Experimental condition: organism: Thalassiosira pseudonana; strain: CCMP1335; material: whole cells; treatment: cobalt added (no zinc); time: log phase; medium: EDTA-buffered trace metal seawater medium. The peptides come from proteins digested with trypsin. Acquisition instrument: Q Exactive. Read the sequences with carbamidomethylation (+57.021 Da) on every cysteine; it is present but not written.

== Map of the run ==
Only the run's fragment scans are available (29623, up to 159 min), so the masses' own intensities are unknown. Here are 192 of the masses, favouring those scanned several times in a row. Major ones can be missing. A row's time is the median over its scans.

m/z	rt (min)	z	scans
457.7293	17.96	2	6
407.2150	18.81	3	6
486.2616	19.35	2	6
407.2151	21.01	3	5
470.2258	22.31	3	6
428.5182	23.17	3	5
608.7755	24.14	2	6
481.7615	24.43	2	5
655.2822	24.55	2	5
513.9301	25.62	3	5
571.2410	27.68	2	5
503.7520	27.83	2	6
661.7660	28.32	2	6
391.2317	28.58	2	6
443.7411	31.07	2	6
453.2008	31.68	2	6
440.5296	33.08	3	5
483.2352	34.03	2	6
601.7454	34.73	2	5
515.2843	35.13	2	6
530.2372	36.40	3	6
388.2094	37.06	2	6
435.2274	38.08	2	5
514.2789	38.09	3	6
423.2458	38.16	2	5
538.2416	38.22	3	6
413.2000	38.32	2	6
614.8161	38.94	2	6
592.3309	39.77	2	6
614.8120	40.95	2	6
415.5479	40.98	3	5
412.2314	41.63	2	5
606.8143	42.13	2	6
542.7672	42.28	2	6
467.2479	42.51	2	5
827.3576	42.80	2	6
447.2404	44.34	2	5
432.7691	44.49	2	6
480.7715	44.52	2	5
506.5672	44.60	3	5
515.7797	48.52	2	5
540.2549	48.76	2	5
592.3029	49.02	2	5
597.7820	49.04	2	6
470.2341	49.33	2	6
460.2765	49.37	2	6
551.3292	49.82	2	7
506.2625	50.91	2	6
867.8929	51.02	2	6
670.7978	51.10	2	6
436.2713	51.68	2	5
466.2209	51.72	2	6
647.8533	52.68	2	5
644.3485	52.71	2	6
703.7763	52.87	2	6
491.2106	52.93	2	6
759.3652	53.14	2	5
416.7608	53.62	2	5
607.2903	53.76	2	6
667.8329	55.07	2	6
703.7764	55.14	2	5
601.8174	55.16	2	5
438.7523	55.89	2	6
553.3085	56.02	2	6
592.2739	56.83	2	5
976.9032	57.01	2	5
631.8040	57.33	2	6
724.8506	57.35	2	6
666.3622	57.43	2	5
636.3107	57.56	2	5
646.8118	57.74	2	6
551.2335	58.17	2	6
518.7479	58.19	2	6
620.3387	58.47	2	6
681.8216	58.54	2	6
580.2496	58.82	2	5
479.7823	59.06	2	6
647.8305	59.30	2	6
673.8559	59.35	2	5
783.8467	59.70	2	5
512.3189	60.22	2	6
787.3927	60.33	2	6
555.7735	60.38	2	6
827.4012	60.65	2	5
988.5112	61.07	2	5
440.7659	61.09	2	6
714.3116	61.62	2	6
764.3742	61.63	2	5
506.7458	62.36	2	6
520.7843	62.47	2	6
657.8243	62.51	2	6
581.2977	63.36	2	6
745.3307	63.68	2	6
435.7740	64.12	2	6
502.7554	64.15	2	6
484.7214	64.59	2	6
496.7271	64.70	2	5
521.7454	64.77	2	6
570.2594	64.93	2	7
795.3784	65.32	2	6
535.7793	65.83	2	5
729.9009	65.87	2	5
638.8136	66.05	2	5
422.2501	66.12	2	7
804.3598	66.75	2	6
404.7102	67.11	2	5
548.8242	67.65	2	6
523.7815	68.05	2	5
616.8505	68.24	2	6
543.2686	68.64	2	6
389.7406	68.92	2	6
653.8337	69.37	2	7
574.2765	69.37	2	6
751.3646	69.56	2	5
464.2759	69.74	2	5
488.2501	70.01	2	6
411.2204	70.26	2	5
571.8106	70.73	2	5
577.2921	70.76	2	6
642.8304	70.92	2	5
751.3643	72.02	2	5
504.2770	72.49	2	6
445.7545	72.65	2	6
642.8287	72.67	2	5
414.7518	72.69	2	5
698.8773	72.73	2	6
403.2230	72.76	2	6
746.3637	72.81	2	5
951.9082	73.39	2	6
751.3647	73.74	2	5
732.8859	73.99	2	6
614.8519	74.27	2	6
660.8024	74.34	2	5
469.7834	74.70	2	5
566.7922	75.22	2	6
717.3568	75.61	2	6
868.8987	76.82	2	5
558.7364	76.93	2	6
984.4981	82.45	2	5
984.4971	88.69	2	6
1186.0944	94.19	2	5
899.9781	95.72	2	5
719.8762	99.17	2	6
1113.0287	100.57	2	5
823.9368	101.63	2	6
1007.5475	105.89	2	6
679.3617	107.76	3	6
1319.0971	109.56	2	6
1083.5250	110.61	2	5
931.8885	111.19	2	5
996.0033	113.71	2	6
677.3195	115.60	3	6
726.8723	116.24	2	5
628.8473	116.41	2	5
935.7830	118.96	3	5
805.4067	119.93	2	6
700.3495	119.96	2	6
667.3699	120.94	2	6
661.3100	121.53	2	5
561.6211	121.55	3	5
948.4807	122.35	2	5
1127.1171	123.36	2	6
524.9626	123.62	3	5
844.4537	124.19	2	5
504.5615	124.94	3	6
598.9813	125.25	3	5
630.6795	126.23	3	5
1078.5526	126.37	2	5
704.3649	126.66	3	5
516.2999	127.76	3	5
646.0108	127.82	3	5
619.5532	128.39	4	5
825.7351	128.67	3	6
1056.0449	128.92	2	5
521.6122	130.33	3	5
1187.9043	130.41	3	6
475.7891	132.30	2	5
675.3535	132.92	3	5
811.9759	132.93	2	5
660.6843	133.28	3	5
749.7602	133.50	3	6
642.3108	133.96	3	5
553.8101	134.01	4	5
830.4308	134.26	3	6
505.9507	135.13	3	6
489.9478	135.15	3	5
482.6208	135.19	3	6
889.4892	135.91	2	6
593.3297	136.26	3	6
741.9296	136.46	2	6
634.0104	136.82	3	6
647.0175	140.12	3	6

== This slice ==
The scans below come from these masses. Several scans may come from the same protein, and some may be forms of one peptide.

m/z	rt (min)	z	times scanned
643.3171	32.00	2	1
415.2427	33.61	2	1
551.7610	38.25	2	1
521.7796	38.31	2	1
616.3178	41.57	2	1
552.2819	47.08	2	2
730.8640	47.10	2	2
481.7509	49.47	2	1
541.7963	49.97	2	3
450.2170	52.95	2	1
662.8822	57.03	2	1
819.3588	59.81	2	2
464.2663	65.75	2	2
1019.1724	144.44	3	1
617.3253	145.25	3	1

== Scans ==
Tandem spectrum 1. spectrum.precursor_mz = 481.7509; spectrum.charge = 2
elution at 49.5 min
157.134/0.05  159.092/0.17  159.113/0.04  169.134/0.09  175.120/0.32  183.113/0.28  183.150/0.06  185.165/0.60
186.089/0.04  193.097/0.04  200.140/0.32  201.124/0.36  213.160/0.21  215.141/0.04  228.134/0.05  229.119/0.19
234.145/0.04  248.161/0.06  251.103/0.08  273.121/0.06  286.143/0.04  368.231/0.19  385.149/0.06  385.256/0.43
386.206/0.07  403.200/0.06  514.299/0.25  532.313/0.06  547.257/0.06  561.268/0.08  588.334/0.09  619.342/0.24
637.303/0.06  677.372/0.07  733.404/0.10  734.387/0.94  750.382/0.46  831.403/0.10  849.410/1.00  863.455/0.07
Rank 1: IDGYEPIR
How sure: 99%
Source protein: serine--tRNA ligase (THAPSDRAFT_269399, B8C7Q8, Thalassiosira pseudonana)
Fragment ions: 175.120 is y1; 201.124 is a2; 229.119 is b2; 286.143 is b3; 368.231 is y3-NH3; 385.256 is y3; 514.299 is y4; 677.372 is y5; 734.387 is y6; 831.403 is y7-H2O; 849.410 is y7

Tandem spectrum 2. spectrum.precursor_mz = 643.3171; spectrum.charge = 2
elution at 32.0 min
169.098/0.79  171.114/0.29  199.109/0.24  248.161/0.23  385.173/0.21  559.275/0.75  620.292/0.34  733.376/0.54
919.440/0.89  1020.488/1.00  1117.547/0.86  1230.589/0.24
Rank 1: PAPTGEINEETK
How sure: 99%
Source protein: NAD(P)-binding domain-containing protein (THAPSDRAFT_32845, B8BY32, Thalassiosira pseudonana)
Fragment ions: 169.098 is b2; 171.114 is PT-CO internal; 199.109 is PT internal; 248.161 is y2; 385.173 is PTGE internal; 559.275 is y10^2; 620.292 is y5; 733.376 is y6; 919.440 is y8; 1020.488 is y9; 1117.547 is y10

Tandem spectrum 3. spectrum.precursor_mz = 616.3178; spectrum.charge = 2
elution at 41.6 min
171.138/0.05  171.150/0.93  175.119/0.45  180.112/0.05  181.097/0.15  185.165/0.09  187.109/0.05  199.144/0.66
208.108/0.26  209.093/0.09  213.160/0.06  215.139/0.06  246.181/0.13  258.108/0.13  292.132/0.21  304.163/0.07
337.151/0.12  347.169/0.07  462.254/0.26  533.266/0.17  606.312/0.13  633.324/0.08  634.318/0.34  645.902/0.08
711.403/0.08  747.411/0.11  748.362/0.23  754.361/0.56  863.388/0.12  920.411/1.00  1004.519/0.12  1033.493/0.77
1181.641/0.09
Rank 1: VVIGDNTSVGDR
How sure: 99%
Source protein: Gamma carbonic anhydrase (THAPSDRAFT_22596, B8C215, Thalassiosira pseudonana)
Fragment ions: 171.150 is a2; 175.119 is y1; 185.165 is VI-CO internal; 187.109 is SV internal; 199.144 is b2; 213.160 is VI internal; 347.169 is y3; 533.266 is y5; 634.318 is y6; 748.362 is y7; 863.388 is y8; 920.411 is y9; 1033.493 is y10

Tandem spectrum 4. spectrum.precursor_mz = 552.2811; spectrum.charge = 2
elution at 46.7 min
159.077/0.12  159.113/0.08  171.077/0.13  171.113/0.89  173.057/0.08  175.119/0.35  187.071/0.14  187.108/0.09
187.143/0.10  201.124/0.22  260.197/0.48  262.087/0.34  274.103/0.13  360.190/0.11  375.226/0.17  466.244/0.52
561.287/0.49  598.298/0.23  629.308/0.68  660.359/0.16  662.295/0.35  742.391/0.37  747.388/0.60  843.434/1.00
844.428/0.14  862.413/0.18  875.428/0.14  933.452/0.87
Rank 1: AVADSVGEDLK
How sure: 99%
Source protein: Ribosomal protein L46 N-terminal domain-containing protein (THAPSDRAFT_7356, B8C6B3, Thalassiosira pseudonana)
Fragment ions: 159.077 is AD-CO internal; 159.113 is SV-CO internal; 171.113 is b2; 187.071 is AD internal; 187.108 is SV internal; 260.197 is y2; 274.103 is ADS internal; 375.226 is y3; 561.287 is y5; 660.359 is y6; 747.388 is y7; 862.413 is y8; 933.452 is y9

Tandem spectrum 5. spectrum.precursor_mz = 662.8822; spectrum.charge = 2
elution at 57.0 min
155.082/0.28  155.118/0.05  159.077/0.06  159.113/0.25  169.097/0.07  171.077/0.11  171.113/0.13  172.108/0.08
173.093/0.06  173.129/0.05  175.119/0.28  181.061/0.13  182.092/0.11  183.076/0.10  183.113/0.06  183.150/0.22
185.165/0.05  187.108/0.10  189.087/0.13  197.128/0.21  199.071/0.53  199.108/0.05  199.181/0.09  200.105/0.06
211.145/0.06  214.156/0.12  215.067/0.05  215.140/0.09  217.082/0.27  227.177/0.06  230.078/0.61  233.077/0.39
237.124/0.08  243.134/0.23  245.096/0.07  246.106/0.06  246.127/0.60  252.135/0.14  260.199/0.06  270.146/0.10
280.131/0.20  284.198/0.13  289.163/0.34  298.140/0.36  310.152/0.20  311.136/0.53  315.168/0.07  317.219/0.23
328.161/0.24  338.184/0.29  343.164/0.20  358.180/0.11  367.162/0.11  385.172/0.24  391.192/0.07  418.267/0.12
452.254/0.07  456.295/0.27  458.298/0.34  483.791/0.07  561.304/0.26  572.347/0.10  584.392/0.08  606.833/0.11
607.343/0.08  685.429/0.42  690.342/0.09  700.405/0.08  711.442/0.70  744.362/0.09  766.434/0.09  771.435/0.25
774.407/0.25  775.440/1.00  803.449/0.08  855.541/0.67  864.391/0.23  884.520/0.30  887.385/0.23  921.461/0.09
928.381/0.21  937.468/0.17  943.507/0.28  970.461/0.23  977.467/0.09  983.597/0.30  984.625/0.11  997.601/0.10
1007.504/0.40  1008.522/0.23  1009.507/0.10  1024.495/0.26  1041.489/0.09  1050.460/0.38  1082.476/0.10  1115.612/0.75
Rank 1: QAQILAQNPTLK
How sure: 90%
Source protein: Porphobilinogen deaminase, chloroplastic (PbgD, B8CA57, Thalassiosira pseudonana)
Fragment ions: 172.108 is a2; 182.092 is b2-H2O; 183.076 is b2-NH3; 200.105 is b2; 260.199 is y2; 310.152 is b3-H2O; 311.136 is b3-NH3; 328.161 is b3; 458.298 is y4; 572.347 is y5; 700.405 is y6; 771.435 is y7; 884.520 is y8; 997.601 is y9

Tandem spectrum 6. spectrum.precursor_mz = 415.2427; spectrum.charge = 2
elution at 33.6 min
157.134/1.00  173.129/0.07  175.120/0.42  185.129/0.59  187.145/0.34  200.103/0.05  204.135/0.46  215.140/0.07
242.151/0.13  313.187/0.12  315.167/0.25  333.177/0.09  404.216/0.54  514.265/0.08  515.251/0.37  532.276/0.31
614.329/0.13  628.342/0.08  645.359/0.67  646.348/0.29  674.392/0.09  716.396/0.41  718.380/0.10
Rank 1: LALQAEGK
How sure: 99%
Source protein: Uncharacterized protein (THAPSDRAFT_1833, B8BS26, Thalassiosira pseudonana)
Fragment ions: 157.134 is a2; 185.129 is b2; 200.103 is QA internal; 204.135 is y2; 242.151 is LQ internal; 313.187 is ALQ internal; 315.167 is y3-H2O; 333.177 is y3; 404.216 is y4; 514.265 is y5-H2O; 515.251 is y5-NH3; 532.276 is y5; 645.359 is y6; 716.396 is y7

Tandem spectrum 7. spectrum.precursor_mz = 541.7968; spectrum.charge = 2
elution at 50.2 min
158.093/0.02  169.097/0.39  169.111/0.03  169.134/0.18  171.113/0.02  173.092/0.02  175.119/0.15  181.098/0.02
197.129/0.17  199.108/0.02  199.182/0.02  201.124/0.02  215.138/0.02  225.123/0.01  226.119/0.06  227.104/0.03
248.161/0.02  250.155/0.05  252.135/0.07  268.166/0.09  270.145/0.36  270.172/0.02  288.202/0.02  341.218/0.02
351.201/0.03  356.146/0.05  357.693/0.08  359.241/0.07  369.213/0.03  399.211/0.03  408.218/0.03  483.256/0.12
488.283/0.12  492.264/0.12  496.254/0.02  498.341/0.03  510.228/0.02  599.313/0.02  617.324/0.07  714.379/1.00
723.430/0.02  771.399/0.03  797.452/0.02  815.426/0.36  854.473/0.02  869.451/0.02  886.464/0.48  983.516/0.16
Rank 1: VPATPEEALR
How sure: 99%
Source protein: Rab GDP dissociation inhibitor (THAPSDRAFT_26136, B8BVN8, Thalassiosira pseudonana)
Fragment ions: 158.093 is y1-NH3; 169.097 is PA internal; 169.134 is a2; 171.113 is TP-CO internal; 173.092 is AT internal; 175.119 is y1; 181.098 is TP-H2O internal; 197.129 is b2; 199.108 is TP internal; 227.104 is PE internal; 250.155 is b3-H2O; 252.135 is PAT-H2O internal; 268.166 is b3; 270.145 is PAT internal; 288.202 is y2; 341.218 is a4; 351.201 is b4-H2O; 356.146 is PEE internal; 357.693 is y6^2; 359.241 is y3; 369.213 is b4; 399.211 is y7-H2O^2; 408.218 is y7^2; 483.256 is y9-H2O^2; 488.283 is y4; 492.264 is y9^2; 599.313 is y5-H2O; 617.324 is y5; 714.379 is y6; 815.426 is y7; 886.464 is y8; 983.516 is y9

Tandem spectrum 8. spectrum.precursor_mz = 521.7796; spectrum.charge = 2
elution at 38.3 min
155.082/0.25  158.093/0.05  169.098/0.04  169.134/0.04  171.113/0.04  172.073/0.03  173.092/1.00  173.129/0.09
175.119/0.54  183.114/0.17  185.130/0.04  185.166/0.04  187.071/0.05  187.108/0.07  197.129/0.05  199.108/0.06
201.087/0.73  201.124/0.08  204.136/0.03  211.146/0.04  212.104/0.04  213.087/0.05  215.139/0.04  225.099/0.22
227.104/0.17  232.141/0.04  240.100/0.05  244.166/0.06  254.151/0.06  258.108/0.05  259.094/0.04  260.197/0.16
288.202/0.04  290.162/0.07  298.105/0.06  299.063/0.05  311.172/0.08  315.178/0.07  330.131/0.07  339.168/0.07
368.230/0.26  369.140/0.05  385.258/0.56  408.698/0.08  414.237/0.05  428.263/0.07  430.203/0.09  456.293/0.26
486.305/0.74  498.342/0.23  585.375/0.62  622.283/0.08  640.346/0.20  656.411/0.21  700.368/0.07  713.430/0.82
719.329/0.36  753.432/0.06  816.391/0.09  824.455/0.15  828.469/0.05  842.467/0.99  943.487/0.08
Rank 1: AEEGAVTPLR
How sure: 99%
Source protein: Porphobilinogen deaminase, chloroplastic (PbgD, B8CA57, Thalassiosira pseudonana)
Fragment ions: 158.093 is y1-NH3; 171.113 is AV internal; 173.092 is a2; 173.129 is VT-CO internal; 175.119 is y1; 183.114 is VT-H2O internal; 187.071 is EG internal; 199.108 is TP internal; 201.087 is b2; 201.124 is VT internal; 211.146 is PL internal; 240.100 is EGA-H2O internal; 258.108 is EGA internal; 259.094 is EE internal; 288.202 is y2; 330.131 is b3; 368.230 is y3-NH3; 369.140 is b4-H2O; 385.258 is y3; 486.305 is y4; 585.375 is y5; 656.411 is y6; 713.430 is y7; 824.455 is y8-H2O; 842.467 is y8

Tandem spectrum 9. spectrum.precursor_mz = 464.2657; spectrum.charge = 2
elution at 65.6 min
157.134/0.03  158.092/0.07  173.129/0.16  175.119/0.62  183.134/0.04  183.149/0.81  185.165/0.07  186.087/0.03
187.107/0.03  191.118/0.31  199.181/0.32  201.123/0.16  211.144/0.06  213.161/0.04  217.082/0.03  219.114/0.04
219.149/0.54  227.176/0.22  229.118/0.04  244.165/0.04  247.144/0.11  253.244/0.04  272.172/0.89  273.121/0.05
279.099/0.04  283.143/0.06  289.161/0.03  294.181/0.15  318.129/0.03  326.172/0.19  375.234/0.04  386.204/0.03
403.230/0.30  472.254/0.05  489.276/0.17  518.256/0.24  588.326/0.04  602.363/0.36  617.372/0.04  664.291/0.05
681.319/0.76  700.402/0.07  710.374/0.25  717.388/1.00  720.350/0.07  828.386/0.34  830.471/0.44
Rank 1: PIDINSLR
How sure: 99%
Source protein: serine--tRNA ligase (THAPSDRAFT_269399, B8C7Q8, Thalassiosira pseudonana)
Fragment ions: 158.092 is y1-NH3; 173.129 is SL-CO internal; 175.119 is y1; 183.149 is a2; 201.123 is SL internal; 211.144 is b2; 229.118 is ID internal; 326.172 is b3; 375.234 is y3; 472.254 is y4-NH3; 489.276 is y4; 602.363 is y5; 717.388 is y6; 830.471 is y7

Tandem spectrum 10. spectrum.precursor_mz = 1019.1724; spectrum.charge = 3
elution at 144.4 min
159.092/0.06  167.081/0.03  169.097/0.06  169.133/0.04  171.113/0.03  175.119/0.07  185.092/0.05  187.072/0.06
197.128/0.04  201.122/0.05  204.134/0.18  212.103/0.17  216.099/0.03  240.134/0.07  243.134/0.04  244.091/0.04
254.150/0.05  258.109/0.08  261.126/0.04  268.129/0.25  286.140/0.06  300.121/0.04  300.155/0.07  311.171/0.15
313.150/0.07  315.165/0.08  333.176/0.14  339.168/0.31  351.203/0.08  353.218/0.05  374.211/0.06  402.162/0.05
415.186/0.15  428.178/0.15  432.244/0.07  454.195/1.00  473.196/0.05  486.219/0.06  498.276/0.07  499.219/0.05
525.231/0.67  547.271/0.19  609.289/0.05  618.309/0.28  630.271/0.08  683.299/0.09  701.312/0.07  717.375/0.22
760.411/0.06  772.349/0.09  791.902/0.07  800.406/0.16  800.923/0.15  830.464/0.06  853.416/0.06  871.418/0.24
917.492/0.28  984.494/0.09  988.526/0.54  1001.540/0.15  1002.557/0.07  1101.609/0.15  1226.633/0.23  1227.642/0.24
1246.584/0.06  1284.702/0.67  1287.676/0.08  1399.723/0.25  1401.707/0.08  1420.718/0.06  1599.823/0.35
Rank 1: AGSADDIAAVISAAGGEPNTDAIASLVADVEGK
How sure: 99%
Source protein: Uncharacterized protein (THAPSDRAFT_23855, B8C7F9, Thalassiosira pseudonana)
Fragment ions: 204.134 is y2; 216.099 is b3; 244.091 is GGE internal; 286.140 is VAD internal; 300.155 is DIA internal; 313.150 is PNT internal; 315.165 is y3-H2O; 333.176 is y3; 402.162 is b5; 428.178 is PNTD internal; 432.244 is y4; 547.271 is y5; 618.309 is y6; 630.271 is b7; 683.299 is b8-H2O; 701.312 is b8; 717.375 is y7; 772.349 is b9; 791.902 is y16-NH3^2; 800.406 is y16^2; 830.464 is y8; 853.416 is b10-H2O; 871.418 is b10; 917.492 is y9; 984.494 is b11; 988.526 is y10; 1101.609 is y11; 1287.676 is y13; 1420.718 is y30^2; 1599.823 is y16

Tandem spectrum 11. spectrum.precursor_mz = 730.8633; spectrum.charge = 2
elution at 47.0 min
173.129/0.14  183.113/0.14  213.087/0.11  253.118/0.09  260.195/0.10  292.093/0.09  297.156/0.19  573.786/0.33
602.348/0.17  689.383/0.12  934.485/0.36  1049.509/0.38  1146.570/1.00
Rank 1: VTNPDGSTSGGDILK
How sure: 90%
Source protein: NAD(P)-binding domain-containing protein (THAPSDRAFT_32845, B8BY32, Thalassiosira pseudonana)
Fragment ions: 173.129 is a2; 183.113 is b2-H2O; 213.087 is PD internal; 260.195 is y2; 297.156 is b3-H2O; 573.786 is y12^2; 602.348 is y6; 689.383 is y7; 934.485 is y10; 1049.509 is y11; 1146.570 is y12

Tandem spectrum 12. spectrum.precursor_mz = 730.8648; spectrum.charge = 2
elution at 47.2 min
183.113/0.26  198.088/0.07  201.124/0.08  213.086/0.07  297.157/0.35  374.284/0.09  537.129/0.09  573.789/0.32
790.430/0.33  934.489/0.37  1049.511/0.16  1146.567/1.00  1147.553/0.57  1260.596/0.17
The same precursor as scan 11 and at about the same time. Recurring here: scan 11's y10, y11, y12 and y12^2.
Rank 1: VTNPDGSTSGGDILK
How sure: 90%
Source protein: NAD(P)-binding domain-containing protein (THAPSDRAFT_32845, B8BY32, Thalassiosira pseudonana)
Fragment ions: 183.113 is b2-H2O; 201.124 is b2; 213.086 is PD internal; 297.157 is b3-H2O; 573.789 is y12^2; 790.430 is y8; 934.489 is y10; 1049.511 is y11; 1146.567 is y12; 1260.596 is y13

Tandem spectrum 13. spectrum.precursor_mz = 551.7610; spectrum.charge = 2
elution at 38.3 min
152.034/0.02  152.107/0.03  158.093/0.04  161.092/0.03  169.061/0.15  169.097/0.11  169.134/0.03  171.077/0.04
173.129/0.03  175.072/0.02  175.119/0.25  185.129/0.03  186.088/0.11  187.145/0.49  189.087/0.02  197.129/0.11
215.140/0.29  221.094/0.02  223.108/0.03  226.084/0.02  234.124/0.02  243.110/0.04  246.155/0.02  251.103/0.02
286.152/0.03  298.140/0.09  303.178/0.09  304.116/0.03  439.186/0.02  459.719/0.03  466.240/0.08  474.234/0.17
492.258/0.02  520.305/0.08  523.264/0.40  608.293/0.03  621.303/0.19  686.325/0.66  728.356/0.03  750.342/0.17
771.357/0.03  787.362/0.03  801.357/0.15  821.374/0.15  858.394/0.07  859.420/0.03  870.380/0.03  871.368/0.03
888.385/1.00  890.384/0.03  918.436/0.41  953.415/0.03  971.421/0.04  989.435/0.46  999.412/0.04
Rank 1: ITSDYGYGAR
How sure: 99%
Source protein: peptidylprolyl isomerase (THAPSDRAFT_41658, B8C7M8, Thalassiosira pseudonana)
Fragment ions: 158.093 is y1-NH3; 161.092 is TS-CO internal; 171.077 is TS-H2O internal; 175.119 is y1; 187.145 is a2; 189.087 is TS internal; 197.129 is b2-H2O; 215.140 is b2; 221.094 is YG internal; 246.155 is y2; 286.152 is y3-NH3; 303.178 is y3; 304.116 is TSD internal; 466.240 is y4; 523.264 is y5; 686.325 is y6; 801.357 is y7; 870.380 is y8-H2O; 871.368 is y8-NH3; 888.385 is y8; 971.421 is y9-H2O; 989.435 is y9

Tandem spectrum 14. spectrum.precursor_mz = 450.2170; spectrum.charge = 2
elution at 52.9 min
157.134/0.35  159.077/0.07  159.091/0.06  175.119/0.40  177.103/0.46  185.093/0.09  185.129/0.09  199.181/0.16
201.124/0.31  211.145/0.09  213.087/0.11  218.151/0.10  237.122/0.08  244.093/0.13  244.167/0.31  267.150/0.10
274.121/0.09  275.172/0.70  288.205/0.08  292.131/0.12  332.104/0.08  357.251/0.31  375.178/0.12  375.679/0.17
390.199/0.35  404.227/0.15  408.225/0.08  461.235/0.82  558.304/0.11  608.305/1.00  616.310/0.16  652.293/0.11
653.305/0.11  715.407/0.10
Rank 1: SGFFADGAK
How sure: 99%
Source protein: Pyruvate kinase (PYK1, B8BZT6, Thalassiosira pseudonana)
Fragment ions: 201.124 is y2-NH3; 218.151 is y2; 244.093 is ADG internal; 274.121 is b3-H2O; 275.172 is y3; 292.131 is b3; 390.199 is y4; 461.235 is y5; 608.305 is y6

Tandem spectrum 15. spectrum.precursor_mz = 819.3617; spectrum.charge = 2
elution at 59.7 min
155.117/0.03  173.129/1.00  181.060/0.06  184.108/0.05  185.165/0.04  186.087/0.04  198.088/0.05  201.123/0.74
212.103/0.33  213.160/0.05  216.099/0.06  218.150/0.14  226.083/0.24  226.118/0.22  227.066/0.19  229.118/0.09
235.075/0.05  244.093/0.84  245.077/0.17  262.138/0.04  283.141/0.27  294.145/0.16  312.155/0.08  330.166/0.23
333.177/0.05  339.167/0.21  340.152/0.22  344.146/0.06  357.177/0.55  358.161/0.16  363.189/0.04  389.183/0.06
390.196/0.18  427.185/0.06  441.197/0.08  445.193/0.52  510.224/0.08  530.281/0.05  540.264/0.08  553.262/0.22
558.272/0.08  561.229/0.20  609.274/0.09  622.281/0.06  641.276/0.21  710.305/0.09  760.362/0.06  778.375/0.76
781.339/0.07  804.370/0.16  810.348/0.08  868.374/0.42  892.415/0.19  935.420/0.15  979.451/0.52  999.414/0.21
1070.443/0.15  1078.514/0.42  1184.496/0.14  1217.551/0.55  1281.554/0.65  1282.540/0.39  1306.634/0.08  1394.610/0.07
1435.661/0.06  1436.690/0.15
Rank 1: QDLPNAMSAAEM[Oxidation]TDK
How sure: 99%
Source protein: ADP-ribosylation factor (ARF3, B8BS84, Thalassiosira pseudonana)
Fragment ions: 216.099 is a2; 226.083 is b2-H2O; 227.066 is b2-NH3; 244.093 is b2; 262.138 is y2; 283.141 is PNA internal; 339.167 is b3-H2O; 340.152 is b3-NH3; 357.177 is b3; 363.189 is y3; 510.224 is y4; 609.274 is y12-CH4SO^2; 622.281 is b6-NH3; 641.276 is y12^2; 710.305 is y6; 781.339 is y7; 804.370 is y8-CH4SO; 810.348 is parent-H2O^2; 868.374 is y8; 935.420 is y9-CH4SO; 999.414 is y9; 1070.443 is y10; 1184.496 is y11; 1217.551 is y12-CH4SO; 1281.554 is y12
Likely co-fragmented peptide: TVEDIVSNPQYGDAK/2 at m/z 818.40, with 201.123 is b2; 218.150 is y2; 330.166 is b3; 333.177 is y3; 390.196 is y4; 445.193 is b4; 553.262 is y5; 778.375 is y7; 892.415 is y8; 979.451 is y9; 1078.514 is y10; 1306.634 is y12

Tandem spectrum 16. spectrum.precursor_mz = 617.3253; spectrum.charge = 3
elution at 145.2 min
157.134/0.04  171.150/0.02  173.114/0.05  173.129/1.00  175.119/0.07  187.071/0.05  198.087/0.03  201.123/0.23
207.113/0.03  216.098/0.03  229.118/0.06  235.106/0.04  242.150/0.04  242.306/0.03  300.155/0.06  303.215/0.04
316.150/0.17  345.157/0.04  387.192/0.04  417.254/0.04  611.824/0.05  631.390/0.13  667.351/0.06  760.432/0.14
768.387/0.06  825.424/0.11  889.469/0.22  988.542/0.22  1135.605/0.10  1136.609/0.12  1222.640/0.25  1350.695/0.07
Rank 1: SLDALQSFVEETLNKR
How sure: 99%
Source protein: Thioredoxin domain-containing protein (THAPSDRAFT_21965, B8BW56, Thalassiosira pseudonana)
Fragment ions: 173.129 is a2; 175.119 is y1; 187.071 is DA internal; 198.087 is QS-H2O internal; 201.123 is b2; 207.113 is SF-CO internal; 216.098 is QS internal; 229.118 is LD internal; 235.106 is SF internal; 242.150 is LQ internal; 300.155 is LDA internal; 303.215 is y2; 316.150 is b3; 387.192 is b4; 417.254 is y3; 611.824 is y10^2; 631.390 is y5; 667.351 is y11-NH3^2; 760.432 is y6; 825.424 is y14^2; 889.469 is y7; 988.542 is y8; 1135.605 is y9; 1136.609 is y9+i; 1222.640 is y10; 1350.695 is y11

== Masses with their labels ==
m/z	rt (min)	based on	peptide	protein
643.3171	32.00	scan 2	PAPTGEINEETK	NAD(P)-binding domain-containing protein (B8BY32)
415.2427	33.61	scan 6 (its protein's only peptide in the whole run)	LALQAEGK	Uncharacterized protein (B8BS26) (rests on one peptide)
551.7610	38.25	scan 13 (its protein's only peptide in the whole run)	ITSDYGYGAR	peptidylprolyl isomerase (B8C7M8) (rests on one peptide)
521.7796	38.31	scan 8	AEEGAVTPLR	PbgD
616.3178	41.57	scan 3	VVIGDNTSVGDR	Gamma carbonic anhydrase (B8C215)
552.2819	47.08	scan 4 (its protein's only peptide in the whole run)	AVADSVGEDLK	Ribosomal protein L46 N-terminal domain-containing protein (B8C6B3) (rests on one peptide)
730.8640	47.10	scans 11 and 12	VTNPDGSTSGGDILK	NAD(P)-binding domain-containing protein (B8BY32)
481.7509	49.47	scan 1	IDGYEPIR	serine--tRNA ligase (B8C7Q8)
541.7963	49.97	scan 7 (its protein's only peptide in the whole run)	VPATPEEALR	Rab GDP dissociation inhibitor (B8BVN8) (rests on one peptide)
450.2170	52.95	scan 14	SGFFADGAK	PYK1
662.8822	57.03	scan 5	QAQILAQNPTLK	PbgD
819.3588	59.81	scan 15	QDLPNAMSAAEM[Oxidation]TDK	ARF3
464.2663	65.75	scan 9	PIDINSLR	serine--tRNA ligase (B8C7Q8)
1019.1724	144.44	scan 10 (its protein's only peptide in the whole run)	AGSADDIAAVISAAGGEPNTDAIASLVADVEGK	Uncharacterized protein (B8C7F9) (rests on one peptide)
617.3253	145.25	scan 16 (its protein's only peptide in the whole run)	SLDALQSFVEETLNKR	Thioredoxin domain-containing protein (B8BW56) (rests on one peptide)

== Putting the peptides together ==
- Scans 1 and 9: 2 peptides of serine--tRNA ligase (THAPSDRAFT_269399, B8C7Q8, Thalassiosira pseudonana). These scans cover residues 2-9 and 177-184 of its 499 residues.
- Scans 2, 11 and 12: 2 peptides of NAD(P)-binding domain-containing protein (THAPSDRAFT_32845, B8BY32, Thalassiosira pseudonana). These scans cover residues 79-90 and 146-160 of its 252 residues.
- Scans 5 and 8: 2 peptides of Porphobilinogen deaminase, chloroplastic (PbgD, B8CA57, Thalassiosira pseudonana). These scans cover residues 2-11 and 143-154 of its 330 residues.